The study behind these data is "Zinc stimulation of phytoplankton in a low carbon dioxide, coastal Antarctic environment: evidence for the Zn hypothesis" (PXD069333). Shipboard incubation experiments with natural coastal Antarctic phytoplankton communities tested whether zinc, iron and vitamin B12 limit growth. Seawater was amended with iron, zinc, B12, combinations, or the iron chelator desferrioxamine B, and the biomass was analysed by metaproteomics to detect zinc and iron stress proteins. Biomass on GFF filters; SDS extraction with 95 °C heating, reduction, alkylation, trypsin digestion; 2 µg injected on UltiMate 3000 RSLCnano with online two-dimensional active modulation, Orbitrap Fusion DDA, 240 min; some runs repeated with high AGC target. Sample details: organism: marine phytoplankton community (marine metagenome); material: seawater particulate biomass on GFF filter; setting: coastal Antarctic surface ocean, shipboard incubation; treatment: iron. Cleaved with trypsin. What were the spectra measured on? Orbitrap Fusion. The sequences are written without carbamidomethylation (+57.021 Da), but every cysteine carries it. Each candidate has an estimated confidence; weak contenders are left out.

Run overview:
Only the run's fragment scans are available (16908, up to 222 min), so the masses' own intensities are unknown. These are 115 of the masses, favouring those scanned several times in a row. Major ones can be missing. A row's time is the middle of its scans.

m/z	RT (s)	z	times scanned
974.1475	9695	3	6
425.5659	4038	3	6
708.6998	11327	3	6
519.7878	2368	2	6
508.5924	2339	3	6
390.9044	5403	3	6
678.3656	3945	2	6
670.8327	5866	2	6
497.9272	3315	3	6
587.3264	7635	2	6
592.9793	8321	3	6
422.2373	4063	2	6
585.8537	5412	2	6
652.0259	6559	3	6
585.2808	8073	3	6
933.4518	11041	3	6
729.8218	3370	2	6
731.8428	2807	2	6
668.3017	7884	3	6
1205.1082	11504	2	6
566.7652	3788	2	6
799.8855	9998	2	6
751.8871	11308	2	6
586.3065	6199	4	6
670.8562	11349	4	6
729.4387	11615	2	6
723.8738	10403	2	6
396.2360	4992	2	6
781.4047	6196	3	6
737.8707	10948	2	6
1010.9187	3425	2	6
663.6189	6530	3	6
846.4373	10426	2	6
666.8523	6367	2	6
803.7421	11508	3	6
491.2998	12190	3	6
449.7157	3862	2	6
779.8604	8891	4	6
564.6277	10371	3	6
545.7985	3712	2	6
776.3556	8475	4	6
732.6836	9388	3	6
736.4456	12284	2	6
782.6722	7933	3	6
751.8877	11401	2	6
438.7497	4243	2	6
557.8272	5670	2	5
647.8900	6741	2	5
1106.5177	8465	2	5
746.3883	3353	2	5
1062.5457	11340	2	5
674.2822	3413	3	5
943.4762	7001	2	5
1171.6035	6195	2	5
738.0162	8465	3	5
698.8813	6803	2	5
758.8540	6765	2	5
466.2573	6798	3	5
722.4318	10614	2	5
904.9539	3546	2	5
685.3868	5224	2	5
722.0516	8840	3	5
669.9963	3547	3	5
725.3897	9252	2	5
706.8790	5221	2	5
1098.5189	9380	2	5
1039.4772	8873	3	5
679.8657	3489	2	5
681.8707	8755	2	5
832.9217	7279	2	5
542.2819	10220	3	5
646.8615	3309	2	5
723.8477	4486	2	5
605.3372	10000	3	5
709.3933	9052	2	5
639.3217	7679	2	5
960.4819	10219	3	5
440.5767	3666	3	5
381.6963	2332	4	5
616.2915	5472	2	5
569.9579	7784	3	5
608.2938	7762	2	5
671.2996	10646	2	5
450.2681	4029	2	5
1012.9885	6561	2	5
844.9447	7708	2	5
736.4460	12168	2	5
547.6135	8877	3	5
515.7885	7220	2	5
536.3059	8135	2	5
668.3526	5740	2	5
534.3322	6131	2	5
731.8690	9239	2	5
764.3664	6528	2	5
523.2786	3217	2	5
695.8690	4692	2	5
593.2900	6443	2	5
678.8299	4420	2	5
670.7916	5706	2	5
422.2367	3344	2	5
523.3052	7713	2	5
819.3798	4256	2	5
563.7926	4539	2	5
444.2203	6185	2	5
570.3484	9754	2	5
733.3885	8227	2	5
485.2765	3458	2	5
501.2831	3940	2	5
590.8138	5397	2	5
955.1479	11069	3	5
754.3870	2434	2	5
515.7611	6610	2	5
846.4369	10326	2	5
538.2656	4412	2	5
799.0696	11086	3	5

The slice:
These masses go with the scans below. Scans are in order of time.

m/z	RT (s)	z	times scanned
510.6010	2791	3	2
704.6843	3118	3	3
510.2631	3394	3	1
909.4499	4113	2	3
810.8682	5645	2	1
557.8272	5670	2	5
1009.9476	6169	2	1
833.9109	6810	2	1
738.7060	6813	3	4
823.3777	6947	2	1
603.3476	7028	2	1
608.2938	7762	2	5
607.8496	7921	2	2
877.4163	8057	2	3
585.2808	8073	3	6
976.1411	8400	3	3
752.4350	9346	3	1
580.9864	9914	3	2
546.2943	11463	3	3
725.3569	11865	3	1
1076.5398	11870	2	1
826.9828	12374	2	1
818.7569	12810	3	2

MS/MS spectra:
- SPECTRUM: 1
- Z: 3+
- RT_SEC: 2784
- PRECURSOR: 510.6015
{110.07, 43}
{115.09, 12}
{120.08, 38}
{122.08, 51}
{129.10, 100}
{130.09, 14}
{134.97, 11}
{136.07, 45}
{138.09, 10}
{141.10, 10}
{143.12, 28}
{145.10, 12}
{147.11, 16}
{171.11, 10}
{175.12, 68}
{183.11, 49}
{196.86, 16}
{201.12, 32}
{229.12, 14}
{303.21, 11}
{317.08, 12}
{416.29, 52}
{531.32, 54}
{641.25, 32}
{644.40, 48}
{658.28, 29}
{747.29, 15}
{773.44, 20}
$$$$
What each peak is: none
Sequences that fit: not identified

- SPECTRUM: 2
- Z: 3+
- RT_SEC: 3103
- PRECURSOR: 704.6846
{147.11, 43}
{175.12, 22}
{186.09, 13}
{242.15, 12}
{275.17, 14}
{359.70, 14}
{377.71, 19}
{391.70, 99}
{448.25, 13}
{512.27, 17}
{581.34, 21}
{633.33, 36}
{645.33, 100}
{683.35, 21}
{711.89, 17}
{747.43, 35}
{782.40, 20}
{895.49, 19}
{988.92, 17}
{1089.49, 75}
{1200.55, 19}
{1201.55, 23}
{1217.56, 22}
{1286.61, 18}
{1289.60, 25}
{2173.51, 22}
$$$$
What each peak is:
y1 +K	147.11
y3 +GA	275.17
y11	1089.49
y12 +Q	1217.56
b5	645.33
b6 +H	782.40
b6 2+	391.70
b7 +I	895.49
b7 2+	448.25
b8 2+ +Q	512.27
b11 2+ +GGQ	633.33
y12-NH3	1200.55
precursor-CH4SO 3+	683.35
internal QG	186.09
internal IQ	242.15
y12-NH3 iso1	1201.55
Sequences that fit:
1) M(ox)REIVHIQGGQCGNQIGAK (0.40)
2) other (0.60)

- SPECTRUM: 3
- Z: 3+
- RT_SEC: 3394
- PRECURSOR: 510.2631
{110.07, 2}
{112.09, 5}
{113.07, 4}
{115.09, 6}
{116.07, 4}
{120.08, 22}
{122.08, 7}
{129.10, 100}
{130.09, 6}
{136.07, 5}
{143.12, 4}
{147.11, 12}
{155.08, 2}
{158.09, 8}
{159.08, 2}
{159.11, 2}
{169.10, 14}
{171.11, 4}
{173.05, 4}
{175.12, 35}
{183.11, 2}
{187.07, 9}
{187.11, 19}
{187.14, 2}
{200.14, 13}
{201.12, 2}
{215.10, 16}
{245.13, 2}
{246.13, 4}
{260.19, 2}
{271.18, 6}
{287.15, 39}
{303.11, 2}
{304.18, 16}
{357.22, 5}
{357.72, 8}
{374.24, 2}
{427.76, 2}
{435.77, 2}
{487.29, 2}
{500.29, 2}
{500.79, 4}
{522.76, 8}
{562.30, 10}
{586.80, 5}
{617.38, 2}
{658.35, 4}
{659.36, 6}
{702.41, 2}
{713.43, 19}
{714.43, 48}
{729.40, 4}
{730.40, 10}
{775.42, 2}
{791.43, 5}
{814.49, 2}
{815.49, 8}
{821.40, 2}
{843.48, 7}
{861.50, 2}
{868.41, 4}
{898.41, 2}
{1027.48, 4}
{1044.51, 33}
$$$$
What each peak is:
y1 +K	147.11
y2 +I	260.19
y3 +N	374.24
y5 +GM	562.30
y7 +NV	775.42
y10 +PGD	1044.51
y10 2+	522.76
y11 2+ +K	586.80
b2 +VD	215.10
b9	868.41
y1-H2O	129.10
y1-NH3	130.09
y3-NH3	357.22
y10-NH3	1027.48
a2	187.11
internal AAK	271.18
internal GMN	303.11
Sequences that fit:
1) VDAAKPGDNVGMNIK (0.99)

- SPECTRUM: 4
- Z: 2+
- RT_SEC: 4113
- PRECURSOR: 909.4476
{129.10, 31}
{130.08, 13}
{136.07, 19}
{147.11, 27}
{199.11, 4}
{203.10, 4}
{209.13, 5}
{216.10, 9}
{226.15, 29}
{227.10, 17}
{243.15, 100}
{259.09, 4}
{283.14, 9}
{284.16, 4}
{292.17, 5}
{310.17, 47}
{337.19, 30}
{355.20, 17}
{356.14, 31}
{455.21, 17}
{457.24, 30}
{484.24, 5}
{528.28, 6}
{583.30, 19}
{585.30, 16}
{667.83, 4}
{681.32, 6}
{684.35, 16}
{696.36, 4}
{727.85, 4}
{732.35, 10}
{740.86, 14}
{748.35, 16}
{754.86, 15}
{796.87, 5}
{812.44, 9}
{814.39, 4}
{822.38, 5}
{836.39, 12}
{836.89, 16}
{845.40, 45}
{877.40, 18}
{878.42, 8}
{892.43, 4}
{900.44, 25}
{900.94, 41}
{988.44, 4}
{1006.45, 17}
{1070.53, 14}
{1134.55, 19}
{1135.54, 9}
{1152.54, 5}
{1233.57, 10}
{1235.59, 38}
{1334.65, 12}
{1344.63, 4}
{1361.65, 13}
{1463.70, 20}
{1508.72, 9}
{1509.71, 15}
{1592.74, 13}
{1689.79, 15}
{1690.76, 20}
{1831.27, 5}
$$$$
What each peak is:
y1 +K	147.11
y2 +Y	310.17
y3 +F	457.24
y4 +A	528.28
y5 +G	585.30
y6 +Y	748.35
y7 +E	877.40
y8 +E	1006.45
y9 +K	1134.55
y10 +T	1235.59
y11 +V	1334.65
y11 2+	667.83
y12 +E	1463.70
y12 2+	732.35
y13 +E	1592.74
y13 2+	796.87
y14 +P	1689.79
y14 2+	845.40
b2 +KP	226.15
b3 +E	355.20
b4 +E	484.24
b5 +V	583.30
b6 +T	684.35
b7 +K	812.44
b9 +EE	1070.53
b12 +YGA	1361.65
b12 2+	681.32
b13 +F	1508.72
b13 2+	754.86
b14 2+ +Y	836.39
y1-H2O	129.10
y1-NH3	130.08
y2-H2O	292.17
y8-H2O	988.44
y14-NH3 2+	836.89
b2-NH3	209.13
b3-H2O	337.19
b12-NH3	1344.63
precursor-H2O 2+	900.44
precursor-NH3 2+	900.94
internal PE-CO	199.11
internal PE	227.10
internal EE	259.09
internal PEE	356.14
internal PEEV	455.21
imm Y	136.07
b13 iso1	1509.71
Sequences that fit:
1) KPEEVTKEEYGAFYK (0.99)

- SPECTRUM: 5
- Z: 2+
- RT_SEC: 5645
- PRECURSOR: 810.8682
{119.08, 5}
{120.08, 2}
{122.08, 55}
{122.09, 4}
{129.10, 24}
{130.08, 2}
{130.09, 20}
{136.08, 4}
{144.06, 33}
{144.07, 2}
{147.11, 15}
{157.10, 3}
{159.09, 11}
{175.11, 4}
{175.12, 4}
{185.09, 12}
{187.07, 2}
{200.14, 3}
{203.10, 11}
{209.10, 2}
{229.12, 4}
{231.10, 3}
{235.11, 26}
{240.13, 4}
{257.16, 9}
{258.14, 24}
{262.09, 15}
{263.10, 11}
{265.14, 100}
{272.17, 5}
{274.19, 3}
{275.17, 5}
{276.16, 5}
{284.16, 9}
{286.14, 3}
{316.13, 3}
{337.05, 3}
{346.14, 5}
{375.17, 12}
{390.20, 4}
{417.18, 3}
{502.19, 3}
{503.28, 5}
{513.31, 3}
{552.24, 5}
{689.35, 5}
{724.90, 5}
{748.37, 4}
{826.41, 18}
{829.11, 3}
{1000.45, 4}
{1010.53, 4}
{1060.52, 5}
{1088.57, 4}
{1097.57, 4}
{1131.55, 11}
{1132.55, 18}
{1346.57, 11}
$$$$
What each peak is:
y1 +K	147.11
y2 +Q	275.17
y3 +D	390.20
y4 +L	503.28
y6 +AD	689.35
y7 +H	826.41
y9 +AI	1010.53
y10 +S	1097.57
b2 +DF	263.10
b12	1346.57
y1-H2O	129.10
y1-NH3	130.09
y2-H2O	257.16
y2-NH3	258.14
b3-H2O	346.14
a2	235.11
imm F	120.08
Sequences that fit:
1) DFTCSAIHADLDQK (0.99)

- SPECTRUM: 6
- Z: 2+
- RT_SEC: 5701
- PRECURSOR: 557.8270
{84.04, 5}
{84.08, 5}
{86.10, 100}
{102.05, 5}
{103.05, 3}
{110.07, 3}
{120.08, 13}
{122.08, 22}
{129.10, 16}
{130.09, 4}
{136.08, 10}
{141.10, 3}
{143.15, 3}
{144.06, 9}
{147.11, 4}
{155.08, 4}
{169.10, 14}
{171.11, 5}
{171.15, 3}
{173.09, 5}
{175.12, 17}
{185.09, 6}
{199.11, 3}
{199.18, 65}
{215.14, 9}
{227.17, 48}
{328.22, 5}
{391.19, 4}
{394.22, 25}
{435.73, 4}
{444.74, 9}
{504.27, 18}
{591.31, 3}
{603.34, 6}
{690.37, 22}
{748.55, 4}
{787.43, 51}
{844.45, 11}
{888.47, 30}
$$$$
What each peak is:
y1 +R	175.12
y4 +VSE(me)	504.27
y5 +V	603.34
y6 +S	690.37
y7 +P	787.43
y7 2+	394.22
y8 +T	888.47
y8 2+	444.74
b2 +LI	227.17
b3 +T	328.22
y8-H2O 2+	435.73
a2	199.18
internal TP-CO	171.11
internal PS	185.09
internal TP	199.11
internal IT	215.14
imm L/I	86.10
Sequences that fit:
1) LITPSVVSE(me)R (0.45)
2) LITPSILSDR (0.20)
3) other (0.35)

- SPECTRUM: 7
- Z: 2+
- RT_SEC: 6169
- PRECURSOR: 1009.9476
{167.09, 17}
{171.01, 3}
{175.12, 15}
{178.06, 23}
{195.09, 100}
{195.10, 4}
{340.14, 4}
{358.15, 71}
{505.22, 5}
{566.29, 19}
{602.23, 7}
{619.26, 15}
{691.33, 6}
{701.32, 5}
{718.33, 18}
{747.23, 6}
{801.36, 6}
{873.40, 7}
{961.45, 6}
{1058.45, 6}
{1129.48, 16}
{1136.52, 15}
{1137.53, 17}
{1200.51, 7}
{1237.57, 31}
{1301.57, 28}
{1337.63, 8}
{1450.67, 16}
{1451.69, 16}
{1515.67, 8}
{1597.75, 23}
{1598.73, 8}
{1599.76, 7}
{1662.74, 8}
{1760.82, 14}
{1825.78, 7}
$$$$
What each peak is: none
Sequences that fit: no reliable match

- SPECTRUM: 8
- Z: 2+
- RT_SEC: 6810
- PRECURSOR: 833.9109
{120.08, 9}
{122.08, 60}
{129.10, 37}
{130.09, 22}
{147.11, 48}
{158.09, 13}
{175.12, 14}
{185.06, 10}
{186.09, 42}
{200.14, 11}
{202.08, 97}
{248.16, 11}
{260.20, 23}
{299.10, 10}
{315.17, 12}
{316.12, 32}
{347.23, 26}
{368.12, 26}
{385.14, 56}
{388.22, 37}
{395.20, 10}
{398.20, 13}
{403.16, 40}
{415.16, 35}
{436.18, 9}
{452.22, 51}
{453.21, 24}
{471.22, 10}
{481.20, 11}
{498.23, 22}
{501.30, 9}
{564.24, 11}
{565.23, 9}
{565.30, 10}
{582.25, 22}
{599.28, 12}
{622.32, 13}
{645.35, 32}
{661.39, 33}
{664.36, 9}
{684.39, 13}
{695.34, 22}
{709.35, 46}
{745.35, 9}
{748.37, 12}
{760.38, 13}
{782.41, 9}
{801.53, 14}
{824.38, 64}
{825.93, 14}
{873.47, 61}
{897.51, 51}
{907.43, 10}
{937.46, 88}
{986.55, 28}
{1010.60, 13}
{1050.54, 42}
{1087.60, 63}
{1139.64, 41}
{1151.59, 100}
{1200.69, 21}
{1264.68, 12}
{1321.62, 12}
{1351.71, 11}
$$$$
What each peak is:
y1 +K	147.11
y2 +T	248.16
y3 +M(ox)	395.20
y4 +G	452.22
y5 +I	565.30
y6 +G	622.32
y7 +S	709.35
y8 +D	824.38
y9 +I	937.46
y10 +I	1050.54
y11 +T	1151.59
y12 +L	1264.68
y13 +S	1351.71
b2 +SN	202.08
b3 +N	316.12
b4 +S	403.16
y1-H2O	129.10
y1-NH3	130.09
y4-CH4SO	388.22
y5-CH4SO	501.30
y7-CH4SO	645.35
y8-CH4SO	760.38
y9-CH4SO	873.47
y10-CH4SO	986.55
b2-NH3	185.06
b3-NH3	299.10
b4-H2O	385.14
b5-H2O	498.23
b6-H2O	599.28
internal NSL	315.17
Sequences that fit:
1) SNNSLTIIDSGIGM(ox)TK (0.90)

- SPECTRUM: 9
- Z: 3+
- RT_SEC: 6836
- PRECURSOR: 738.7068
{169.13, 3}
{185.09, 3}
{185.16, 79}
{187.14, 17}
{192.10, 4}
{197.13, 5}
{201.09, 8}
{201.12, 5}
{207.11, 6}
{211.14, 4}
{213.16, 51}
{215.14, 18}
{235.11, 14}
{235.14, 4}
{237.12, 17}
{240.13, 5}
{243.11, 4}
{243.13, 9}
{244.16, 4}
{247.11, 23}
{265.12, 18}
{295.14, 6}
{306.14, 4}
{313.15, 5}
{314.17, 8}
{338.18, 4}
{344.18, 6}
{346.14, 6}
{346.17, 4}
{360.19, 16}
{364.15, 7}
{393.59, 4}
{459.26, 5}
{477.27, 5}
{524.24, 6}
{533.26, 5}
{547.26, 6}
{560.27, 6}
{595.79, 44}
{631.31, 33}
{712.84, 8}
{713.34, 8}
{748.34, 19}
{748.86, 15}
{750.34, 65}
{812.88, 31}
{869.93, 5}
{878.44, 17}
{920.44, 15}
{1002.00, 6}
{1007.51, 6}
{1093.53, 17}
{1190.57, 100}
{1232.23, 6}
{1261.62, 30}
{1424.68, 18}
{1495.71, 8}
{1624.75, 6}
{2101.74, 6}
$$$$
What each peak is:
y2 +RY	338.18
y4 +GE	524.24
y6 +PE	750.34
y7 +K	878.44
y9 +SQ	1093.53
y9 2+	547.26
y10 +P	1190.57
y10 2+	595.79
y11 +A	1261.62
y11 2+	631.31
y12 +Y	1424.68
y12 2+	712.84
y13 +A	1495.71
y14 +E	1624.75
y14 2+	812.88
b2 +LV	213.16
b4 +YT	477.27
b4-H2O	459.26
a2	185.16
internal PS	185.09
internal TI-CO	187.14
internal TI-H2O	197.13
internal EA	201.09
internal AY-CO	207.11
internal TI	215.14
internal AY	235.11
internal YT-CO	237.12
internal IE	243.13
internal YT-H2O	247.11
internal YT	265.12
internal PSQ-H2O	295.14
internal AYA	306.14
internal PSQ	313.15
internal IEA	314.17
internal EAY-H2O	346.14
internal EAY	364.15
y12 2+ iso1	713.34
Sequences that fit:
1) LVYTIEAYAPSQKPEGERY (0.99)

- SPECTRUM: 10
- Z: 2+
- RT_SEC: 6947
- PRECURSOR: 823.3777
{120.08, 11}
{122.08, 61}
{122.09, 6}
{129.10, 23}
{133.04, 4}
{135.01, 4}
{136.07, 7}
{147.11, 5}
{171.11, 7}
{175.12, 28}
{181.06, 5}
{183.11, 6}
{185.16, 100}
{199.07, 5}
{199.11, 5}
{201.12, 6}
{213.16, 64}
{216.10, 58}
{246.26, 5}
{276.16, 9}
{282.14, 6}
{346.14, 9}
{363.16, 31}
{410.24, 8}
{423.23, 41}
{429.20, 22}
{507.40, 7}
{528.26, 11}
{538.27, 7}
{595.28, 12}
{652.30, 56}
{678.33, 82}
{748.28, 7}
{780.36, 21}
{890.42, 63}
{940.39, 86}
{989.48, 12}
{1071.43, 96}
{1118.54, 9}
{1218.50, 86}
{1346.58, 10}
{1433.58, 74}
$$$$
What each peak is:
y1 +R	175.12
y2 +T	276.16
y3 +F	423.23
y5 +GD	595.28
y6 +G	652.30
y7 +Q	780.36
y8 +C	940.39
y9 +M	1071.43
y10 +F	1218.50
y12 +SQ	1433.58
b2 +VI	213.16
b4-H2O	410.24
a2	185.16
internal IS-H2O	183.11
internal IS	201.12
internal SQ	216.10
internal SQF	363.16
imm F	120.08
imm C(cam)	133.04
Sequences that fit:
1) VISQFMCQGGDFTR (0.95)

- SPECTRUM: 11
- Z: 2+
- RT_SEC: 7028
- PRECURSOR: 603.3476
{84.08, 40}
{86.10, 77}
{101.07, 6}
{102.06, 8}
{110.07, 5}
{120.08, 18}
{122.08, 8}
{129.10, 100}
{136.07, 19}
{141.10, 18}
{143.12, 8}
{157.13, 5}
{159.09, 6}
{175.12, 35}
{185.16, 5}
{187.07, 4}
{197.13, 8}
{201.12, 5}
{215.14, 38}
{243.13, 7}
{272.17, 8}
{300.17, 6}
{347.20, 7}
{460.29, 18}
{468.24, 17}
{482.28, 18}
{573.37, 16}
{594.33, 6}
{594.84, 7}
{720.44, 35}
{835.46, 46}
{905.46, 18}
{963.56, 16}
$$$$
What each peak is:
y1 +R	175.12
y3 +TA	347.20
y4 +L	460.29
y5 +L	573.37
y6 +F	720.44
y7 +D	835.46
y8 +K	963.56
y8 2+	482.28
b2 +EI	243.13
b4-H2O	468.24
a1	102.06
a2	215.14
precursor-NH3 2+	594.84
imm K-NH3	84.08
imm L/I	86.10
imm F	120.08
Sequences that fit:
1) EIKDFLLTAR (0.99)

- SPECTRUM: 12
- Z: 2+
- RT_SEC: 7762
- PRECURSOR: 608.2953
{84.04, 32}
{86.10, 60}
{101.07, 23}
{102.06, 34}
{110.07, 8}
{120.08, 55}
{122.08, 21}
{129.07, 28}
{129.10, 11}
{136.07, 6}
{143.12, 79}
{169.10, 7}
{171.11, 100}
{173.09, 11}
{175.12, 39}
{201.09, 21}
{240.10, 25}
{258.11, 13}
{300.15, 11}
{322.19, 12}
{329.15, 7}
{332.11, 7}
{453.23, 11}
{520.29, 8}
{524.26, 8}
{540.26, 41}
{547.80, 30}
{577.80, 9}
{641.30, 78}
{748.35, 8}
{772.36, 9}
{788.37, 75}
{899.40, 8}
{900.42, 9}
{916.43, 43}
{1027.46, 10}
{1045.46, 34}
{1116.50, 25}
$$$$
What each peak is:
y1 +R	175.12
y2 +F	322.19
y4 +AM(ox)	540.26
y5 +T	641.30
y6 +F	788.37
y7 +Q	916.43
y8 +E	1045.46
y9 +A	1116.50
b2 +VA	171.11
b3 +E	300.15
y7-NH3	899.40
y8-H2O	1027.46
a2	143.12
internal TA	173.09
internal AE	201.09
internal EQ-H2O	240.10
internal EQ	258.11
internal AEQ	329.15
imm E-H2O	84.04
imm Q	101.07
imm E	102.06
imm F	120.08
Sequences that fit:
1) VAEQFTAM(ox)FR (0.99)

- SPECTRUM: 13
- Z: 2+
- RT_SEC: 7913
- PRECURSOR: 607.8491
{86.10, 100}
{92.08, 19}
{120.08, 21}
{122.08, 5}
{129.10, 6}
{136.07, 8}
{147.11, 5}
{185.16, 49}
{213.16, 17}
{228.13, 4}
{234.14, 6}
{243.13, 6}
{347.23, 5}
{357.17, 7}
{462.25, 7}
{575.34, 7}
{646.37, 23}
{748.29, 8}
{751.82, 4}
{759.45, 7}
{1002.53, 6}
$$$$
What each peak is:
y1 +K	147.11
y2 +S	234.14
y3 +L	347.23
y4 +D	462.25
y5 +L	575.34
y6 +A	646.37
y7 +L	759.45
y9 +EN	1002.53
b2 +VL	213.16
y1-H2O	129.10
a2	185.16
internal LE	243.13
internal LEN	357.17
imm L/I	86.10
Sequences that fit:
1) VLENLALDLSK (0.90)

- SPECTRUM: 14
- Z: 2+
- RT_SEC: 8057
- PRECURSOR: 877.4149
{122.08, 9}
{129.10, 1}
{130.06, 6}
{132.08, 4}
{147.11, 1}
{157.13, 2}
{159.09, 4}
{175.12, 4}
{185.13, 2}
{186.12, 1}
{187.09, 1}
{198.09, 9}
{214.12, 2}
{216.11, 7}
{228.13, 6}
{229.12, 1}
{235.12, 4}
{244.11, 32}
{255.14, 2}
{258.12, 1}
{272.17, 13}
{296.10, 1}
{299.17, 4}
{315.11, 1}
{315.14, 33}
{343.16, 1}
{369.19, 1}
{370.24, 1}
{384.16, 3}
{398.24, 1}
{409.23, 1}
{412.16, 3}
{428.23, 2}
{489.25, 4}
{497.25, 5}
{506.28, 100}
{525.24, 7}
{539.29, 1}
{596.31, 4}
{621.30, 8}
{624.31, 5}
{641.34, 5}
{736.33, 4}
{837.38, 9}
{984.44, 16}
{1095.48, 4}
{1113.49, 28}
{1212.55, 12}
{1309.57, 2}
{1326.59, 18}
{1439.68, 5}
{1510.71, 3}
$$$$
What each peak is:
y1 +R	175.12
y2 +P	272.17
y3 +H	409.23
y4 +P	506.28
y5 +D	621.30
y6 +D	736.33
y7 +T	837.38
y8 +F	984.44
y9 +E	1113.49
y10 +V	1212.55
y11 +N	1326.59
y12 +L	1439.68
y13 +A	1510.71
b2 +GW	244.11
b3 +A	315.14
b4 +L	428.23
b6 +NV	641.34
y2-NH3	255.14
y4-NH3	489.25
y9-H2O	1095.48
y11-NH3	1309.57
b5-NH3	525.24
b6-NH3	624.31
a2	216.11
internal AL-CO	157.13
internal AL	185.13
internal NV-CO	186.12
internal NV	214.12
internal LN	228.13
internal VE	229.12
internal PH	235.12
internal WA	258.12
internal ALN	299.17
internal NVE	343.16
internal ALNV	398.24
imm W	159.09
Sequences that fit:
1) GWALNVEFTDDPHPR (0.99)

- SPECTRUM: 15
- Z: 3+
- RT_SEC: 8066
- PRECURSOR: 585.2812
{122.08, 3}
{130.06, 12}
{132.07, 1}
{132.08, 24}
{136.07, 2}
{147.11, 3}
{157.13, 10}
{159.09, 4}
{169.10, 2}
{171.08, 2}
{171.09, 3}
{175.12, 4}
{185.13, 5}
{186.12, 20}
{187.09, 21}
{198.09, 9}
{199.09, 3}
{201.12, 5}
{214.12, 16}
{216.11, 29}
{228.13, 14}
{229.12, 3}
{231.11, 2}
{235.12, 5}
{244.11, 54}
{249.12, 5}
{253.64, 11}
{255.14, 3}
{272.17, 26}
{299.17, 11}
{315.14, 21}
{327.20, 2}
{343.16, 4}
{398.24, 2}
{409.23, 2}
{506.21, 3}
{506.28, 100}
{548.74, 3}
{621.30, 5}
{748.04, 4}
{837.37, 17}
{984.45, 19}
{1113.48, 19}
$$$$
The same neutral mass as scan 14, in a different charge state and at about the same time. Shared peaks include scan 14's y1, y2, y3, y4, y5, y7, y8 and y9.
What each peak is:
y1 +R	175.12
y2 +P	272.17
y3 +H	409.23
y4 +P	506.28
y4 2+	253.64
y5 +D	621.30
y7 +TD	837.37
y8 +F	984.45
y9 +E	1113.48
b2 +GW	244.11
b3 +A	315.14
y2-NH3	255.14
a2	216.11
internal AL-CO	157.13
internal AL	185.13
internal NV-CO	186.12
internal VE-CO	201.12
internal NV	214.12
internal LN	228.13
internal VE	229.12
internal FT-H2O	231.11
internal PH	235.12
internal FT	249.12
internal ALN	299.17
internal LNV	327.20
internal NVE	343.16
imm W	159.09
Sequences that fit:
1) GWALNVEFTDDPHPR (0.99)

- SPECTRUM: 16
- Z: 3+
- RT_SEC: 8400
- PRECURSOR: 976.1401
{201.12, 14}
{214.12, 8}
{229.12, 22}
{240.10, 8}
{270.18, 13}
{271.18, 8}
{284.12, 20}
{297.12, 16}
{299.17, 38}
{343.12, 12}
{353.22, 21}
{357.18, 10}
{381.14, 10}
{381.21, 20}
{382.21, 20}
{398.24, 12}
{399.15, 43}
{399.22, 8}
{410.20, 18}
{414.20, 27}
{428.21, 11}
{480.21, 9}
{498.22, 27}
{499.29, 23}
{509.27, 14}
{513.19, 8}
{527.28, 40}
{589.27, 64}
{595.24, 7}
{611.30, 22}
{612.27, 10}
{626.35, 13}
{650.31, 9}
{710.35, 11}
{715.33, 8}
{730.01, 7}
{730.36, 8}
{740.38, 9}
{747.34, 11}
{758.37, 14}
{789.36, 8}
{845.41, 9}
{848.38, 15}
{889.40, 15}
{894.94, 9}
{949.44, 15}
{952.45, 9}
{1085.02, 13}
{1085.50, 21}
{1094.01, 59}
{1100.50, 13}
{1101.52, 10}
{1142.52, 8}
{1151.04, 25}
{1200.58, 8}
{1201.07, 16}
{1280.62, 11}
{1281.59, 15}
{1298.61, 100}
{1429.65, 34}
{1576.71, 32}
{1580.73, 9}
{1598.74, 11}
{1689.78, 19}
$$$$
What each peak is:
y12	1281.59
b2 +VE	229.12
b3 +Q	357.18
b4 +G	414.20
b5 +I	527.28
b6 +V	626.35
b7 +N	740.38
b5-H2O	509.27
a2	201.12
a5	499.29
Sequences that fit:
1) VEQGIVNPGEDVIFM(ox)PTHTPGTPCEGK with an M+1 precursor (0.35)
2) VEQGIVNP(ox)GEDVIFMPTHTPGTPCEGK with an M+1 precursor (0.25)
3) other (0.40)

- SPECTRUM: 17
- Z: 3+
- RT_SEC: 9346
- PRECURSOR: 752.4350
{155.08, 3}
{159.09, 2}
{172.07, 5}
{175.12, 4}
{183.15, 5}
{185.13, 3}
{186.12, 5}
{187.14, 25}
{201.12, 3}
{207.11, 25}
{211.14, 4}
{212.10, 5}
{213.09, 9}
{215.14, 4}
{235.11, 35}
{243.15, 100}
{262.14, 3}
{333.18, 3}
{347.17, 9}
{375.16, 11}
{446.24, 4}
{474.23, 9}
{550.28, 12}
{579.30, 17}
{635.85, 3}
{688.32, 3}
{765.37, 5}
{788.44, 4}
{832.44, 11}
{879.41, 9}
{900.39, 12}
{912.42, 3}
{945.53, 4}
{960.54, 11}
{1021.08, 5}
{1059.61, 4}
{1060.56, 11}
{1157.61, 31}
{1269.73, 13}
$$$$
What each peak is:
y2 +DK	262.14
y3 +A	333.18
y8	788.44
y10 +AT	960.54
y11 +V	1059.61
y13 +PL	1269.73
y21 2+	1021.08
b2 +TL	215.14
a2	187.14
Sequences that fit:
1) TLPGGYVLGKPLVATGTIALADK (0.90)

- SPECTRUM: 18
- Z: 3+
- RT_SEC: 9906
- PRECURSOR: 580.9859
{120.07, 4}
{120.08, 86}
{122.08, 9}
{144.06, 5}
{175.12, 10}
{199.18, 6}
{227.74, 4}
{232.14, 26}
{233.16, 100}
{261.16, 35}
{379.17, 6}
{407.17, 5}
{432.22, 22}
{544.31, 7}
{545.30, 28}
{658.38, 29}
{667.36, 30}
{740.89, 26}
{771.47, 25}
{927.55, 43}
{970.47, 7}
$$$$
What each peak is: none
Sequences that fit: none found

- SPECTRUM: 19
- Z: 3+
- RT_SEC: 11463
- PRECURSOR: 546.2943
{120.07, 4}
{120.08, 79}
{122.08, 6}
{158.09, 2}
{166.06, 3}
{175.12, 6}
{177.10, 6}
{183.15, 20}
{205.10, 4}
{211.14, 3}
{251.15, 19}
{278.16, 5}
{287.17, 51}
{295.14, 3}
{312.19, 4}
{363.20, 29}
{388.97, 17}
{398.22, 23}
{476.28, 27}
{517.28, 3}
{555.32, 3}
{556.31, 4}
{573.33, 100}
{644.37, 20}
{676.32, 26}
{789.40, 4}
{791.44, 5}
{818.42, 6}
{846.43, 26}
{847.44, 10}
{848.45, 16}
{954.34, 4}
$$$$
What each peak is:
y1 +R	175.12
y3 +TS	363.20
y4 +L	476.28
y5 +P	573.33
y5 2+	287.17
y6 +A	644.37
y7 +F	791.44
y8 +G	848.45
b2 +LH	251.15
b3 +F	398.22
b5 +FM	676.32
b6 +I	789.40
b7 +G	846.43
y1-NH3	158.09
y5-H2O	555.32
y5-NH3	556.31
y5-H2O 2+	278.16
internal GF-CO	177.10
internal PL-CO	183.15
internal GF	205.10
internal PL	211.14
internal FF	295.14
imm F	120.08
Sequences that fit:
1) LHFFMIGFAPLTSR (0.99)

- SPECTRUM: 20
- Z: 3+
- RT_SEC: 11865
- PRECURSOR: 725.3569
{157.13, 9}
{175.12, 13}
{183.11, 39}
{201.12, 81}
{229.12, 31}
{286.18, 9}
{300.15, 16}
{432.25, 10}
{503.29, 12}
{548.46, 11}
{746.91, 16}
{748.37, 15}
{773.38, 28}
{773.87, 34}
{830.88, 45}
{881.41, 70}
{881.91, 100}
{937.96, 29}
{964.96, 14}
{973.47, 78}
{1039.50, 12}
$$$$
What each peak is:
y1 +R	175.12
y4 +GLS	432.25
y5 +A	503.29
y7 +NM	748.37
y9 +YQ	1039.50
y15 2+	830.88
y16 2+ +T	881.41
y17 2+ +L	937.96
y18 2+ +A	973.47
b2 +EV	229.12
b3 +A	300.15
y18-NH3 2+	964.96
a2	201.12
y16 2+ iso1	881.91
Sequences that fit:
1) EVALTDAVNSLYQNMAGLSR + a sodium ion in place of a proton (+21.982 Da) (site open) (0.40)
2) other (0.60)

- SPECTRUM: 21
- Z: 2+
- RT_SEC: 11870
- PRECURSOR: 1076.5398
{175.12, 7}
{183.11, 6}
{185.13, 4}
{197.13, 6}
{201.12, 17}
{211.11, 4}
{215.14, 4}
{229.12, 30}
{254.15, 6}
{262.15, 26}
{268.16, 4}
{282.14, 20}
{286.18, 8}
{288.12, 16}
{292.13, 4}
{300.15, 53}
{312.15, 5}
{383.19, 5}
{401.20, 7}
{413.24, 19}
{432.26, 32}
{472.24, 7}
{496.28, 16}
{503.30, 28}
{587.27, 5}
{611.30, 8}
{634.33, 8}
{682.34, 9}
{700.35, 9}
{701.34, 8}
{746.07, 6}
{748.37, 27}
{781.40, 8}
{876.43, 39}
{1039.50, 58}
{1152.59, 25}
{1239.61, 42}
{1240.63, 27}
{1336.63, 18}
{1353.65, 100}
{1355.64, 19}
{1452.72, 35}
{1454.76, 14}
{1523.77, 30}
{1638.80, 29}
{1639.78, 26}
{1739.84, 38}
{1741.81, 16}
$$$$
What each peak is:
y1 +R	175.12
y2 +S	262.15
y4 +GL	432.26
y5 +A	503.30
y6 +M	634.33
y7 +N	748.37
y8 +Q	876.43
y9 +Y	1039.50
y10 +L	1152.59
y11 +S	1239.61
y12 +N	1353.65
y13 +V	1452.72
y14 +A	1523.77
y15 +D	1638.80
y16 +T	1739.84
b2 +EV	229.12
b3 +A	300.15
b4 +L	413.24
b7 +TDA	700.35
y12-NH3	1336.63
b2-H2O	211.11
b3-H2O	282.14
b5-H2O	496.28
b6-H2O	611.30
b7-H2O	682.34
b8-H2O	781.40
a2	201.12
internal AL	185.13
internal LT-H2O	197.13
internal LT	215.14
internal ALT-H2O	268.16
internal ALT	286.18
internal TDA	288.12
internal YQ	292.13
internal ALTD	401.20
Sequences that fit:
1) EVALTDAVNSLYQNMAGLSR (0.99)

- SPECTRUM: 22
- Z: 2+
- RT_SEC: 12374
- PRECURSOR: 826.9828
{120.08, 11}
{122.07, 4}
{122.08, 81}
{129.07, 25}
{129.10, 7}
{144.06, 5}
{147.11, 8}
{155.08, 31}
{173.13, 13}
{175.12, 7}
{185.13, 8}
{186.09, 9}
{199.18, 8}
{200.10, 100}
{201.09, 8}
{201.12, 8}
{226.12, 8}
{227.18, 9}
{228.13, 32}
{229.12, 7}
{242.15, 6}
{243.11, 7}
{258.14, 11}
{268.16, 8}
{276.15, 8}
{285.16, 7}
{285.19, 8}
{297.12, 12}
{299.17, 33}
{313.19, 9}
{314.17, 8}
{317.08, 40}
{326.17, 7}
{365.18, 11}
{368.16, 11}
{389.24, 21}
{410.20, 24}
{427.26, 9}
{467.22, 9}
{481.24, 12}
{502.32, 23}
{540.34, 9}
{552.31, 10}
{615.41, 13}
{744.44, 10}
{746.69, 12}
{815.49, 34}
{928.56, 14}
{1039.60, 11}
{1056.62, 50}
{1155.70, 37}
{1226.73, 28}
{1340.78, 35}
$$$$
What each peak is:
y1 +K	147.11
y2 +E	276.15
y3 +L	389.24
y4 +L	502.32
y5 +L	615.41
y6 +E	744.44
y7 +A	815.49
y8 +I	928.56
y9 +Q	1056.62
y10 +V	1155.70
y11 +A	1226.73
y12 +N	1340.78
b2 +GA	129.07
b3 +A	200.10
b4 +L	313.19
y1-H2O	129.10
y2-H2O	258.14
y9-NH3	1039.60
b5-NH3	410.20
b6-NH3	481.24
a4	285.19
internal AL	185.13
internal NA	186.09
internal LL-CO	199.18
internal AE	201.09
internal LL	227.18
internal LN	228.13
internal QI	242.15
internal NAV	285.16
internal ALN	299.17
internal IAE	314.17
internal IAEL	427.26
Sequences that fit:
1) GAALNAVQIAELLLEK (0.99)

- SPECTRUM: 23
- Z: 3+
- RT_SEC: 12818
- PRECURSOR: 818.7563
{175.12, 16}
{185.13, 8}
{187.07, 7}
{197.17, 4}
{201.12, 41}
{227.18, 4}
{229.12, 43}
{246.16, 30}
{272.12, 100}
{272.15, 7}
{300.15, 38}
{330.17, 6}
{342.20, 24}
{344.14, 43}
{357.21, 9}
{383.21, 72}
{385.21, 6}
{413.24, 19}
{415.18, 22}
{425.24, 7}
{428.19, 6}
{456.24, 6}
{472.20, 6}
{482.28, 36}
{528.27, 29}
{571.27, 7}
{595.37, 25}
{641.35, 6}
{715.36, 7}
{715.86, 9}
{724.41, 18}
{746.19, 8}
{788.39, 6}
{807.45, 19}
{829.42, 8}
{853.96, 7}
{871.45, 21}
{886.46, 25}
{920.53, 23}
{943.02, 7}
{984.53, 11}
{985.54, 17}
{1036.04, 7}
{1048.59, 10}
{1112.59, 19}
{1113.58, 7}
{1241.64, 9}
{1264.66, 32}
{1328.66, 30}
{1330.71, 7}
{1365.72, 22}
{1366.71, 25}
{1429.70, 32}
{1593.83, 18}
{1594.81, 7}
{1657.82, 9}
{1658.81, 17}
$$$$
What each peak is:
y1 +R	175.12
y2 +A	246.16
y3 +H	383.21
y4 +V	482.28
y5 +L	595.37
y6 +E	724.41
y7 +M(ox)	871.45
y8 +L	984.53
y9 +Q	1112.59
y10 +E	1241.64
y11 +S	1328.66
y12 +T	1429.70
y12 2+	715.36
y14 +DL	1657.82
y14 2+	829.42
b3 +GVD	272.12
b4 +L	385.21
b6 +DA	571.27
y7-CH4SO	807.45
y8-CH4SO	920.53
y9-CH4SO	1048.59
y11-CH4SO	1264.66
y12-CH4SO	1365.72
y14-CH4SO	1593.83
a4	357.21
internal AL	185.13
internal DA	187.07
internal DL-CO	201.12
internal LL	227.18
internal DL	229.12
internal LDA	300.15
internal DLT	330.17
internal LLD	342.20
internal DLD	344.14
internal LDAL	413.24
internal DLDA	415.18
y12-CH4SO iso1	1366.71
y14 iso1	1658.81
Sequences that fit:
1) GVDLDALLDLTSEQLM(ox)ELVHAR (0.99)

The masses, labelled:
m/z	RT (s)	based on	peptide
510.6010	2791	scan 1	unknown
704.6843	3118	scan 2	M(ox)REIVHIQGGQCGNQIGAK (only a guess)
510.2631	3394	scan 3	VDAAKPGDNVGMNIK
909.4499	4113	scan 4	KPEEVTKEEYGAFYK
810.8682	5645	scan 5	DFTCSAIHADLDQK
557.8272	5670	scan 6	LITPSVVSE(me)R (only a guess)
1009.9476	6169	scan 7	unknown
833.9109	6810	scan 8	SNNSLTIIDSGIGM(ox)TK
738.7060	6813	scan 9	LVYTIEAYAPSQKPEGERY
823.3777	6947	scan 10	VISQFMCQGGDFTR
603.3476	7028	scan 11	EIKDFLLTAR
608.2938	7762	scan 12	VAEQFTAM(ox)FR
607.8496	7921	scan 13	VLENLALDLSK
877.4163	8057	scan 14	GWALNVEFTDDPHPR
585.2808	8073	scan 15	GWALNVEFTDDPHPR
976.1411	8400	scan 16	VEQGIVNPGEDVIFM(ox)PTHTPGTPCEGK with an M+1 precursor (only a guess)
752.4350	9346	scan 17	TLPGGYVLGKPLVATGTIALADK
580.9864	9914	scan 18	unknown
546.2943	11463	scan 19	LHFFMIGFAPLTSR
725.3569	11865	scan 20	EVALTDAVNSLYQNMAGLSR with a sodium ion in place of a proton (+21.982 Da) (unlocalised) (only a guess)
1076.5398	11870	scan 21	EVALTDAVNSLYQNMAGLSR
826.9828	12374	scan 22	GAALNAVQIAELLLEK
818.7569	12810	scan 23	GVDLDALLDLTSEQLM(ox)ELVHAR